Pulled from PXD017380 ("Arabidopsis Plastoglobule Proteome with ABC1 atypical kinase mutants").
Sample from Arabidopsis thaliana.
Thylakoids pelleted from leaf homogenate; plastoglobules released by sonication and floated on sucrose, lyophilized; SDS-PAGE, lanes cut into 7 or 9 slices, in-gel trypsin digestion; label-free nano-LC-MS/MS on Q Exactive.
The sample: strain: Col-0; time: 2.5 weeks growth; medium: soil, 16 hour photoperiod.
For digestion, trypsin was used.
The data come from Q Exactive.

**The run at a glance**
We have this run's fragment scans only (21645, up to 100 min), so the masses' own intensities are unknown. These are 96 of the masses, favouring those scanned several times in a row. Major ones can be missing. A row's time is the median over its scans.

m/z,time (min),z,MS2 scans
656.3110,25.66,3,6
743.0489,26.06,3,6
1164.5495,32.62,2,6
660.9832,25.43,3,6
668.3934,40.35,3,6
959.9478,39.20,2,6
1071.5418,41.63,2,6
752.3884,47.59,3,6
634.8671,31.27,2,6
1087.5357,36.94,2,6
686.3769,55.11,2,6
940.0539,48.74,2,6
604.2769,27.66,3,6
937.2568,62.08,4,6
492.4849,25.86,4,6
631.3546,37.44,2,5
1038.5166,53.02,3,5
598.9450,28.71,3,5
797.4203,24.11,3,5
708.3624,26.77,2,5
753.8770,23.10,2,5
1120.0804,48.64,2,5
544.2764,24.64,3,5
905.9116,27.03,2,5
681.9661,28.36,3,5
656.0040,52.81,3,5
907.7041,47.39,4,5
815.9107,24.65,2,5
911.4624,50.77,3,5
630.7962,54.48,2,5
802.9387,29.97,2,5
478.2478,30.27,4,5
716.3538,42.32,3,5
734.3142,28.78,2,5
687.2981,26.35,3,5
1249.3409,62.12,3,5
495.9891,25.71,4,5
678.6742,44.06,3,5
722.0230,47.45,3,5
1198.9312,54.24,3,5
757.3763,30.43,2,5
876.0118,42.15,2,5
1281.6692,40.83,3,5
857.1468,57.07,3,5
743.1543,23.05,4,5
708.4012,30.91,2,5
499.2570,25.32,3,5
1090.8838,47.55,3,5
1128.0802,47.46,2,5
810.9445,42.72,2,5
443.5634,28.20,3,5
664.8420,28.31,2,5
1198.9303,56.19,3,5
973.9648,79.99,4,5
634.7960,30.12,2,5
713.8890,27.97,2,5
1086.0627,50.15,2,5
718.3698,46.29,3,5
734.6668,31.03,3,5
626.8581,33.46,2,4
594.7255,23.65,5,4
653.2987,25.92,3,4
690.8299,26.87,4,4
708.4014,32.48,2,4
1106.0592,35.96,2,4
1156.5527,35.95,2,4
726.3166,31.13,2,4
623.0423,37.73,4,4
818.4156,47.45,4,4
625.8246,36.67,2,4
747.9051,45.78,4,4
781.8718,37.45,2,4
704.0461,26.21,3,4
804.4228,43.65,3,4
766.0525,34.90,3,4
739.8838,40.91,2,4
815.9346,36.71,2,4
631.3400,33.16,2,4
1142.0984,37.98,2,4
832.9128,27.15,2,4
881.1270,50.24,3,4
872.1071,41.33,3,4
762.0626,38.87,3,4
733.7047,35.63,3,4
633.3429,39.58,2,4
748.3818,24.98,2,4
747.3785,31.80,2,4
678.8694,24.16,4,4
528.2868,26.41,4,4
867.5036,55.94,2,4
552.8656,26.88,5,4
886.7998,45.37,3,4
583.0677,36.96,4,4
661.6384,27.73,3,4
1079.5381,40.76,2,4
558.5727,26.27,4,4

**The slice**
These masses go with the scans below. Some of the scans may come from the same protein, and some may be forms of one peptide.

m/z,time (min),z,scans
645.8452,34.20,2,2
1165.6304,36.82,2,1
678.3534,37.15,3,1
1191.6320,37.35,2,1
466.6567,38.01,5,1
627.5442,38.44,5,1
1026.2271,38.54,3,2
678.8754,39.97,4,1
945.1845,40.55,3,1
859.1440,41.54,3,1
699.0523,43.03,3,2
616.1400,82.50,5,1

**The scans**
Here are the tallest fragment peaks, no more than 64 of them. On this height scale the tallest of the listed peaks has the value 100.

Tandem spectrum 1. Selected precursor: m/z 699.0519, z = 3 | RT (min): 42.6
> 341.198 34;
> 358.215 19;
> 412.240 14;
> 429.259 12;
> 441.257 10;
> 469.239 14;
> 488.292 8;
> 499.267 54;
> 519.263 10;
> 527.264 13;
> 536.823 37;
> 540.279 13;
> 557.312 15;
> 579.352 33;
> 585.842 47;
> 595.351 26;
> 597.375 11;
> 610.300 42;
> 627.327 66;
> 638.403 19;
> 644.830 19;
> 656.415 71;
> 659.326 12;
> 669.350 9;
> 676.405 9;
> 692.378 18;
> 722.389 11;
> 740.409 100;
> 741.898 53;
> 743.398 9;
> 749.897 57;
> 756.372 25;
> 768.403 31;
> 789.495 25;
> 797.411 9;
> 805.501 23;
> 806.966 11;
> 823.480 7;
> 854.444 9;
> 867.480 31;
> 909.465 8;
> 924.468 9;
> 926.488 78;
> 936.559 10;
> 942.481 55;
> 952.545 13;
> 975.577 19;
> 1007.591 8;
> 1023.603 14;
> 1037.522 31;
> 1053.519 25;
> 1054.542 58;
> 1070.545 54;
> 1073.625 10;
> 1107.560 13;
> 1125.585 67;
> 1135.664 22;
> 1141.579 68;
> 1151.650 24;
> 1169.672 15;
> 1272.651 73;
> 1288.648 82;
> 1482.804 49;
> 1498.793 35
Labelled peaks:
y7 740.409
y11 1288.648
y10 1141.579
y6 627.327
y13^2+ 749.897
y8 942.481
y5 499.267
y9 1070.545
y6-NH3 610.300
y13 1498.793
y3 341.198
b5-H2O 579.352
y9-NH3 1053.519
b7-H2O 789.495
b10-H2O 1135.664
y11^2+ 644.830
internal PIF 358.215
internal PIFAQ 557.312
y4 412.240
y9-NH3^2+ 527.264
y7-H2O 722.389
b8-H2O 936.559
b6-H2O 676.405
y8-H2O 924.468
b9-H2O 1007.591
Sequence: QILIEPIFAQW(+15.99)IQSAHGK (70%)

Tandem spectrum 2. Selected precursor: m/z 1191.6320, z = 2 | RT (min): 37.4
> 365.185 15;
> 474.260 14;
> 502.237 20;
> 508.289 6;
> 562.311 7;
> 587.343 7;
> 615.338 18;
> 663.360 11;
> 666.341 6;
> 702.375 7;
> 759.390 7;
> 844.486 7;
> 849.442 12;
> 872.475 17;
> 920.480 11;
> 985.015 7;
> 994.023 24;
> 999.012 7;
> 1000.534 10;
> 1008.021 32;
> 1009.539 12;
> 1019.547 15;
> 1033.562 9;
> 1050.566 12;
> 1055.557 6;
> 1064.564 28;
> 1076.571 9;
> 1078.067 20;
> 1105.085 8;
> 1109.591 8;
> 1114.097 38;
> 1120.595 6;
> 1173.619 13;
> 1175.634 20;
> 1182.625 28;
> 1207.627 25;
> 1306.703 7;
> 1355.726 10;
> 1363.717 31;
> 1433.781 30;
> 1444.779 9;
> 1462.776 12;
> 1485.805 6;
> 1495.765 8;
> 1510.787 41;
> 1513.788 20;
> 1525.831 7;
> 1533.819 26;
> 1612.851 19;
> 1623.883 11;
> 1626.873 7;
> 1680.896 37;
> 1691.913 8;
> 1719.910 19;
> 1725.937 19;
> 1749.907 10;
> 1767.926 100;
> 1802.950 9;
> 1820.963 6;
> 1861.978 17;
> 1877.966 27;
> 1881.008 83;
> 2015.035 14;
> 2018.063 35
Labelled peaks:
y17 1767.926
y18 1881.008
y14 1510.787
b21^2+ 1114.097
y16 1680.896
y19 2018.063
b19^2+ 1008.021
y13 1363.717
p-H2O^2+ 1182.625
b20^2+ 1064.564
b18 1877.966
b15 1533.819
y11 1207.627
y20^2+ 1078.067
b11 1175.634
b16 1719.910
b5 615.338
b8 872.475
b9 1019.547
b19 2015.035
y7 849.442
y19^2+ 1009.539
b14 1462.776
y15 1623.883
y8 920.480
y6 663.360
y17-H2O 1749.907
y19-H2O^2+ 1000.534
b10 1076.571
y9 1033.562
b17-H2O 1802.950
b14-H2O 1444.779
b21-H2O^2+ 1105.085
a16 1691.913
b7 759.390
b6 702.375
y12 1306.703
a5 587.343
y5 562.311
a8 844.486
b19-H2O^2+ 999.012
y10 1120.595
b20-H2O^2+ 1055.557
b17 1820.963
Sequence: LNHHLSGLFGVSSLAWTGHLVH (99%)

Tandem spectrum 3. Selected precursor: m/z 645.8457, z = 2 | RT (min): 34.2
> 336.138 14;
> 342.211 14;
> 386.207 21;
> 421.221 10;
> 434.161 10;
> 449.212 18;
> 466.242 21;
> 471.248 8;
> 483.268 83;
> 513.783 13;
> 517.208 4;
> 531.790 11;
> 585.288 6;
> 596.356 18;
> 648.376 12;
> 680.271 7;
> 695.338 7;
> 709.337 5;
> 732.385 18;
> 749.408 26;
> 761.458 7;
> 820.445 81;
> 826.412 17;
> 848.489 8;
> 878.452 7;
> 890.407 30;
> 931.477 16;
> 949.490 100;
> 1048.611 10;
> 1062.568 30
Labelled peaks:
y9 949.490
y5 483.268
y8 820.445
y10 1062.568
y7 749.408
y5-NH3 466.242
y7-NH3 732.385
y6 596.356
y9-H2O 931.477
y10^2+ 531.790
b4 471.248
b6 695.338
Sequence: DLLEAH(+15.99)IPPGGR (90%)

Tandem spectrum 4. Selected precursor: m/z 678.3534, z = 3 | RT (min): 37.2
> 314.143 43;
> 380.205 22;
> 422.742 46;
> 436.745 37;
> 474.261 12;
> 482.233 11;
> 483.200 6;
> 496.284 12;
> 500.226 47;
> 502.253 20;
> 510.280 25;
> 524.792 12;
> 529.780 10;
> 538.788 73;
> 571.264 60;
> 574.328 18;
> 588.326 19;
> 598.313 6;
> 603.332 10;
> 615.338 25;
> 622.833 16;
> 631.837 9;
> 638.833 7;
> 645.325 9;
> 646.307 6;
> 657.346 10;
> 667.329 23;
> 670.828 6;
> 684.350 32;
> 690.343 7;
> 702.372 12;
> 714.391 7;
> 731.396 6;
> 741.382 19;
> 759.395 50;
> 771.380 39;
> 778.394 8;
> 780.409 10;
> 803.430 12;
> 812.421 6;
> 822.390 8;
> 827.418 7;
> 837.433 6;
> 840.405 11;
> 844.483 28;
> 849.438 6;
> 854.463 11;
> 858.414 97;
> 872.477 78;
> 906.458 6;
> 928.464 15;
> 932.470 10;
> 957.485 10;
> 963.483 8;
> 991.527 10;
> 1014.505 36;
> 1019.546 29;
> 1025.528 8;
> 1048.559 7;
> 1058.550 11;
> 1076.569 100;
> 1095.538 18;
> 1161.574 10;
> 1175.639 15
Relative to scan 2, this peptide measures about 349.21 Da lighter. The peaks in common include that scan's b5, b6, b7, b8, b9, b10 and b11. Shifted by that mass: that scan's y6 to 314.143 (y3 here), y7 to 500.226 (y4 here), y8 to 571.264 (y5 here), y9 to 684.350 (y6 here), y10 to 771.380 (y7 here).
Labelled peaks:
b10 1076.569
y8 858.414
b8 872.477
b10^2+ 538.788
y5 571.264
b7 759.395
y4 500.226
y3 314.143
y7 771.380
b8^2+ 436.745
y10 1014.505
y6 684.350
b9 1019.546
a8 844.483
b9^2+ 510.280
b5 615.338
b7^2+ 380.205
b4 502.253
b11^2+ 588.326
b7-H2O 741.382
b12-H2O^2+ 622.833
b11 1175.639
a4 474.261
b6 702.372
y8-H2O 840.405
b8-H2O 854.463
b10-H2O 1058.550
y9 957.485
y13-H2O^2+ 657.346
b10-H2O^2+ 529.780
y11 1161.574
b12^2+ 631.837
a7 731.396
b5-NH3 598.313
Sequence: LNHHLSGLFGVSSLAWTGH (99%)

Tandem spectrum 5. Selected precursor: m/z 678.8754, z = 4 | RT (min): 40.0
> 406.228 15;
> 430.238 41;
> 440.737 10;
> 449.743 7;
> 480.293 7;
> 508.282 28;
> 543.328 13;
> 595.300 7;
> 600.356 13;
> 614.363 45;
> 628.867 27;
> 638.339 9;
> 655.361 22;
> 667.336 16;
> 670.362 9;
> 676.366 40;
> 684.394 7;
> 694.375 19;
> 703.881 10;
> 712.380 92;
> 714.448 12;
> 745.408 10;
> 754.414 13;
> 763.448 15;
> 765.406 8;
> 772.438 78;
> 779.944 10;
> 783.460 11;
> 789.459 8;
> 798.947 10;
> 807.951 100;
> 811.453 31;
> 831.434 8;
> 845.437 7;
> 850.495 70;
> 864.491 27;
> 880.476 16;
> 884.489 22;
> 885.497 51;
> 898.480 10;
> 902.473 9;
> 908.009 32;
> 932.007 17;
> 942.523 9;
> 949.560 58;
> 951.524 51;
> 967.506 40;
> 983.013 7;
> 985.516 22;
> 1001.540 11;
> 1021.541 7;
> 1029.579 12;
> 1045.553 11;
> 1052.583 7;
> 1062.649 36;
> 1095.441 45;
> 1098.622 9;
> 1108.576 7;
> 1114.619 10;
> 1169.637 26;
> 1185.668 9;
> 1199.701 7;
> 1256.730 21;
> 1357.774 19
Labelled peaks:
y15^2+ 807.951
b7 712.380
y14^2+ 772.438
y8 850.495
y9 949.560
y18^2+ 951.524
y6 614.363
y4 430.238
b10-H2O 967.506
y10 1062.649
y17^2+ 908.009
b8 811.453
y16^2+ 864.491
y12^2+ 628.867
b12 1169.637
b6 655.361
b10 985.516
y12 1256.730
y13 1357.774
b7-H2O 694.375
b18^2+ 932.007
b9-H2O 880.476
b8^2+ 406.228
y5 543.328
y11^2+ 600.356
y20^2+ 1029.579
y15-H2O^2+ 798.947
b9 898.480
b9-H2O^2+ 440.737
y18-H2O^2+ 942.523
y11 1199.701
b9^2+ 449.743
Sequence: HLSGLFGVSSLAWTGHLVHVAIPASR (99%)

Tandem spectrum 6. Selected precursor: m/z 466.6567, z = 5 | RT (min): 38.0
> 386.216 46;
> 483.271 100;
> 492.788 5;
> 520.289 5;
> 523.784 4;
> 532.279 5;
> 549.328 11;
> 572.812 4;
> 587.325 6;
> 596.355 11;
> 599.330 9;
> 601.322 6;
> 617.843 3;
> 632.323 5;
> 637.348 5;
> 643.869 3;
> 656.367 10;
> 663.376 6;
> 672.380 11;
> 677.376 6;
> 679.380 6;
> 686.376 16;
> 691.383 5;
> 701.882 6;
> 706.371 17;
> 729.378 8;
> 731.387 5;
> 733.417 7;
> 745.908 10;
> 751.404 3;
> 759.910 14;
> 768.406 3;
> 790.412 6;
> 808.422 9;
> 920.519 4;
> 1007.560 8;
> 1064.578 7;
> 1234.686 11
Labelled peaks:
y5 483.271
y4 386.216
y6 596.355
y19^3+ 656.367
y7 733.417
b15-NH3^2+ 790.412
y13^2+ 701.882
y18^3+ 637.348
y10^2+ 523.784
Sequence: TNFGIGHSIKDLLEAHIPPGGR (90%)

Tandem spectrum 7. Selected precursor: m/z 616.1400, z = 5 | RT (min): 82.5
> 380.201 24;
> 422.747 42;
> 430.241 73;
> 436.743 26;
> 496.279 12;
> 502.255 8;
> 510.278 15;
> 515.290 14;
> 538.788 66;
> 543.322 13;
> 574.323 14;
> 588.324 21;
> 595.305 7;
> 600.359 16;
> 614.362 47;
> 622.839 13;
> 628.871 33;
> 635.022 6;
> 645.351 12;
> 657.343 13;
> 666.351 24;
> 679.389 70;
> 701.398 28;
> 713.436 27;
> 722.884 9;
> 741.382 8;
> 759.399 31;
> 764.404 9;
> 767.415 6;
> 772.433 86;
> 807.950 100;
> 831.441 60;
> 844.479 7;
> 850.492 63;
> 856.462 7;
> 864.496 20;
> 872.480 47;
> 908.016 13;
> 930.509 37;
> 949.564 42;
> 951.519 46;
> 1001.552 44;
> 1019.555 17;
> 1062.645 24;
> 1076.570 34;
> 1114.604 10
Against scan 5, the neutral mass is about 364.19 Da heavier. Shared peaks include scan 5's y10, y11^2+, y12^2+, y14^2+, y15^2+, y16^2+, y17^2+ and y18^2+. Shifted by that mass, divided by the ion's charge: that scan's b6 to 1019.555 (b9 here), b7 to 1076.570 (b10 here), b8^2+ to 588.324 (b11^2+ here).
Labelled peaks:
y15^2+ 807.950
y14^2+ 772.433
y4 430.241
y13^2+ 679.389
b10^2+ 538.788
y8 850.492
b8 872.480
y6 614.362
y18^2+ 951.519
b9-H2O 1001.552
y9 949.564
b10 1076.570
y12^2+ 628.871
b7 759.399
y7 713.436
b8^2+ 436.743
y10 1062.645
b13-H2O^2+ 666.351
b7^2+ 380.201
b11^2+ 588.324
y16^2+ 864.496
b9 1019.555
y11^2+ 600.359
b9^2+ 510.278
y14^3+ 515.290
y5 543.322
y17^2+ 908.016
b12-H2O^2+ 622.839
b14-H2O^2+ 722.884
b4 502.255
b7-H2O 741.382
a8 844.479
b15^2+ 767.415
Sequence: LNHHLSGLFGVSSLAWTGHLVHVAIPASR (99%)

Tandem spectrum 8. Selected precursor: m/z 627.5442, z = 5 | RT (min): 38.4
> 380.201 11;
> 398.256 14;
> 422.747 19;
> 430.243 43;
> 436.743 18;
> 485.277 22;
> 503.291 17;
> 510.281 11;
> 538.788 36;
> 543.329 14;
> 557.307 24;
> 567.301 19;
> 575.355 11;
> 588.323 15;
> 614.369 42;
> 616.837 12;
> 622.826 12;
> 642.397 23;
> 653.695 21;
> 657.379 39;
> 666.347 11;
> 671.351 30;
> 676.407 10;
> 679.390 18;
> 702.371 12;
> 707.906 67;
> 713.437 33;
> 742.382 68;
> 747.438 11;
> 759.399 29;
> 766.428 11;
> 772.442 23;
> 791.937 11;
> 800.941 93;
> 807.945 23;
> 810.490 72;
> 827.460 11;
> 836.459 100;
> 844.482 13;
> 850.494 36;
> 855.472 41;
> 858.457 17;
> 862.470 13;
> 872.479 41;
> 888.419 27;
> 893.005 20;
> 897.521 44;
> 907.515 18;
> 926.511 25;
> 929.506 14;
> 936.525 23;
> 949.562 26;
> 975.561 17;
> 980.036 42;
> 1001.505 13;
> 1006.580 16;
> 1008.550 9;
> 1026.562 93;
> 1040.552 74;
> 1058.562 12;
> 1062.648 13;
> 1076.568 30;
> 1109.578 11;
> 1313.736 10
Relative to scan 7, this peptide measures about 57.02 Da heavier. Recurring here: that scan's b11^2+, y4, y5, y6, y7, y8, y9 and y10. Shifted by that mass, divided by the ion's charge: scan 7's y12^2+ to 657.379, y13^2+ to 707.906, y14^2+ to 800.941, y15^2+ to 836.459, y16^2+ to 893.005.
Labelled peaks:
y15^2+ 836.459
y14^2+ 800.941
y13^2+ 707.906
y4 430.243
y6 614.369
y18^2+ 980.036
b8 872.479
y12^2+ 657.379
b10^2+ 538.788
y8 850.494
y7 713.437
b10 1076.568
b7 759.399
y9 949.562
y17^2+ 936.525
y18^3+ 653.695
y16^2+ 893.005
b8^2+ 436.743
b11^2+ 588.323
y5 543.329
a8 844.482
y10 1062.648
b6 702.371
b10-H2O 1058.562
y14-H2O^2+ 791.937
b13-H2O^2+ 666.347
b7^2+ 380.201
y15-H2O^2+ 827.460
b9^2+ 510.281
Sequence: LNHHLSGLFGVSSLAWTGH(+57.02)LVHVAIPASR (70%)

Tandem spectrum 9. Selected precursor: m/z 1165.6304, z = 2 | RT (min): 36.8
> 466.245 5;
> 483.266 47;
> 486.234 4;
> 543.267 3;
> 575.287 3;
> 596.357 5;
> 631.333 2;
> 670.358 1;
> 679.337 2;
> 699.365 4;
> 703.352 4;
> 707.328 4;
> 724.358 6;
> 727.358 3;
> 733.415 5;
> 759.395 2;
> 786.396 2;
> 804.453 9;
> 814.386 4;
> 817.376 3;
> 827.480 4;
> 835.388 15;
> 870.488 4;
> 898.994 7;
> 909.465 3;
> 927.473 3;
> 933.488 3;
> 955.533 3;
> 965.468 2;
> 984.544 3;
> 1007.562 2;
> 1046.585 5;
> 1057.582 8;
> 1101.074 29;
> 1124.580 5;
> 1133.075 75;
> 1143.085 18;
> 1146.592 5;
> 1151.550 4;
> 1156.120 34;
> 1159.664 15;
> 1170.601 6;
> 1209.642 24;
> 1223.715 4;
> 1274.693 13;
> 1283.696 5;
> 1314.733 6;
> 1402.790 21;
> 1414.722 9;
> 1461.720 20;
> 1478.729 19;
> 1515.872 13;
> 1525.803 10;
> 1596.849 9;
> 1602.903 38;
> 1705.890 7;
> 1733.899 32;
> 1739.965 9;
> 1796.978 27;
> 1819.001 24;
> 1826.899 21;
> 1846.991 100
Labelled peaks:
b17 1846.991
y5 483.266
y15 1602.903
p-H2O^2+ 1156.120
b16 1733.899
y17 1796.978
a17 1819.001
y13 1402.790
y11 1159.664
y12 1274.693
y14 1515.872
b14 1525.803
b15 1596.849
y8 804.453
y16 1739.965
y20^2+ 1057.582
y17^2+ 898.994
b11 1170.601
y10 1046.585
b12 1283.696
y6 596.357
y5-NH3 466.245
y7 733.415
b8 814.386
y16^2+ 870.488
a7 699.365
b9-H2O 909.465
b7 727.358
y9 933.488
b9 927.473
y18^2+ 955.533
a8 786.396
Sequence: TNFGIGHSIKDLLEAHIPPGGR as its M+1 isotope (99%)

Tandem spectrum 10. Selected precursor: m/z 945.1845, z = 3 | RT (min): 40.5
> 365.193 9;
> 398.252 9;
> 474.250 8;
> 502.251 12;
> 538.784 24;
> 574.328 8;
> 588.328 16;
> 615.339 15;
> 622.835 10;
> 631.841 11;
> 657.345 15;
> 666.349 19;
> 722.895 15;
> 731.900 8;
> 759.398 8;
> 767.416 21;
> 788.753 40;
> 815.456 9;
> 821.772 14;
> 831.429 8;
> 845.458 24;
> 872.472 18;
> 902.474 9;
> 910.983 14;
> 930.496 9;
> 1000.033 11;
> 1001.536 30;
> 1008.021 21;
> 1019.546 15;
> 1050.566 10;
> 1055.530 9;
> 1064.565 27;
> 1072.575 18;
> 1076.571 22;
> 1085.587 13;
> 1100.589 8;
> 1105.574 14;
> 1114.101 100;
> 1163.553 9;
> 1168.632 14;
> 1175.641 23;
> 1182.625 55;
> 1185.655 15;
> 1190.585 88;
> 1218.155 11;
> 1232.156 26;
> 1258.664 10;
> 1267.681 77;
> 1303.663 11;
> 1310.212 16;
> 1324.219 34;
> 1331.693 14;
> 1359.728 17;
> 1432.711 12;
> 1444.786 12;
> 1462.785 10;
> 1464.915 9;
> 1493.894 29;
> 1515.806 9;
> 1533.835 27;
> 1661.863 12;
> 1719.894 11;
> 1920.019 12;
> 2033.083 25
Compared with scan 7, this peptide measures about 243.13 Da lighter. Shared peaks include scan 7's b4, b7, b8, b9, b10, b10^2+, b11^2+ and b15^2+.
Labelled peaks:
b21^2+ 1114.101
b24^2+ 1267.681
b22^2+ 1182.625
b25^2+ 1324.219
b9-H2O 1001.536
b20^2+ 1064.565
b15 1533.835
b23^2+ 1232.156
b10^2+ 538.784
b11 1175.641
b10 1076.571
b19^2+ 1008.021
b15^2+ 767.416
b13-H2O^2+ 666.349
b8 872.472
b11^2+ 588.328
b5 615.339
b14-H2O^2+ 722.895
b9 1019.546
b17^2+ 910.983
b13-H2O 1331.693
b21-NH3^2+ 1105.574
b4 502.251
b14-H2O 1444.786
b16 1719.894
b12^2+ 631.841
b14 1462.785
b24-H2O^2+ 1258.664
b12-H2O^2+ 622.835
b17-NH3^2+ 902.474
b3 365.193
b18-H2O^2+ 930.496
b15-H2O 1515.806
b14^2+ 731.900
b7 759.398
Sequence: LNHHLSGLFGVSSLAWTGHLVHVAIPA (99%)

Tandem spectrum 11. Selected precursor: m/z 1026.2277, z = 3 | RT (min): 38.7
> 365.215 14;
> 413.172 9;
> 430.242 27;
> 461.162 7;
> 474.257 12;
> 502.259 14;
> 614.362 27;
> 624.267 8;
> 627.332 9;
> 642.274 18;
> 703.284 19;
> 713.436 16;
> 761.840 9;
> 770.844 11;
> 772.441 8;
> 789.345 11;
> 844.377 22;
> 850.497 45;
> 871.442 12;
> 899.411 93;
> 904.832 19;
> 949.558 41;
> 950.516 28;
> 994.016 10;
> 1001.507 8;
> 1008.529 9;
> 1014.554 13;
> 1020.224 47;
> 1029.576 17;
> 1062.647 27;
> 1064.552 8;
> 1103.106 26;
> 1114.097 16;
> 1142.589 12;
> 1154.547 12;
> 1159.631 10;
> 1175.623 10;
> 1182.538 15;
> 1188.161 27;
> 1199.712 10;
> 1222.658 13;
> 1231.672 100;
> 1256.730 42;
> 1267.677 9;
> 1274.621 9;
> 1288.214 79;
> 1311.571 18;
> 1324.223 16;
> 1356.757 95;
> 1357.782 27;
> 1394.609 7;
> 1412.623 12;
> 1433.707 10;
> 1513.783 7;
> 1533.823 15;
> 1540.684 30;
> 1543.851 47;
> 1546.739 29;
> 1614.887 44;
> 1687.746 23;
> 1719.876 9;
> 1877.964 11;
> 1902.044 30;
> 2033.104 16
Same neutral mass as scan 7, at another charge, but 44 min earlier. Shared peaks include scan 7's b4, y4, y6, y7, y8, y9, y10 and y14^2+.
Labelled peaks:
y24^2+ 1231.672
y26^2+ 1356.757
y25^2+ 1288.214
y14 1543.851
p-H2O^3+ 1020.224
y8 850.497
y15 1614.887
y12 1256.730
y9 949.558
y18 1902.044
y27^3+ 950.516
y10 1062.647
y6 614.362
y4 430.242
y13 1357.782
y23^2+ 1188.161
y21^2+ 1103.106
y26^3+ 904.832
y20^2+ 1029.576
y7 713.436
b25^2+ 1324.223
b21^2+ 1114.097
b15 1533.823
b4 502.259
y24-H2O^2+ 1222.658
a4 474.257
b18 1877.964
y11 1199.712
y22^2+ 1159.631
b11 1175.623
b16 1719.876
b24^2+ 1267.677
b20^2+ 1064.552
y14^2+ 772.441
Sequence: LNHHLSGLFGVSSLAWTGHLVHVAIPASR (99%)

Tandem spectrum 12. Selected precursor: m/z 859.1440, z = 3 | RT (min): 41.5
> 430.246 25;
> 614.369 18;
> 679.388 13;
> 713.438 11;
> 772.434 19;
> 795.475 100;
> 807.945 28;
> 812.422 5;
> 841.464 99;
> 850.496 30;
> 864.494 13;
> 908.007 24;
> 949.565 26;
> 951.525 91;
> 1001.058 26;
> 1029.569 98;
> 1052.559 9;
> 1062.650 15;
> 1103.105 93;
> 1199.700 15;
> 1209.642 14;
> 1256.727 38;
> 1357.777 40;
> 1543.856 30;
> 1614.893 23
Compared with scan 5, the neutral mass is about 137.06 Da lighter. Shared peaks include scan 5's y12, y13, y14^2+, y15^2+, y16^2+, y17^2+, y18^2+ and y20^2+.
Labelled peaks:
y20^2+ 1029.569
y21^2+ 1103.105
y18^2+ 951.525
y13 1357.777
y12 1256.727
y8 850.496
y14 1543.856
y15^2+ 807.945
y19^2+ 1001.058
y9 949.565
y4 430.246
y17^2+ 908.007
y15 1614.893
y14^2+ 772.434
y6 614.369
y10 1062.650
y11 1199.700
y13^2+ 679.388
y16^2+ 864.494
y7 713.438
Sequence: LSGLFGVSSLAWTGHLVHVAIPASR (99%)

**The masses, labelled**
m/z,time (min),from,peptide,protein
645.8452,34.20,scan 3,DLLEAH(+15.99)IPPGGR,psaB
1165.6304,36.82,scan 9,TNFGIGHSIKDLLEAHIPPGGR as its M+1 isotope,psaB
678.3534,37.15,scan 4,LNHHLSGLFGVSSLAWTGH,psaB
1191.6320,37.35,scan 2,LNHHLSGLFGVSSLAWTGHLVH,psaB
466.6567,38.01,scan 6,TNFGIGHSIKDLLEAHIPPGGR,psaB
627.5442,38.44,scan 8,LNHHLSGLFGVSSLAWTGH(+57.02)LVHVAIPASR (uncertain),"psaB, if the peptide is right"
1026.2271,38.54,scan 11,LNHHLSGLFGVSSLAWTGHLVHVAIPASR,psaB
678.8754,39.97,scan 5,HLSGLFGVSSLAWTGHLVHVAIPASR,psaB
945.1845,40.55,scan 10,LNHHLSGLFGVSSLAWTGHLVHVAIPA,psaB
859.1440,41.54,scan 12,LSGLFGVSSLAWTGHLVHVAIPASR,psaB
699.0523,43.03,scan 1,QILIEPIFAQW(+15.99)IQSAHGK (uncertain),"psaB, if the peptide is right"
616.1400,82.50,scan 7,LNHHLSGLFGVSSLAWTGHLVHVAIPASR,psaB

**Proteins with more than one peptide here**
- Scans 2, 3, 4, 5, 6, 7, 9, 10, 11 and 12: 8 peptides of Photosystem I P700 chlorophyll a apoprotein A2 (psaB, P56767). These scans cover residues 175-203 and 293-314 of its 734 residues. Scans 1 and 8 may belong here too.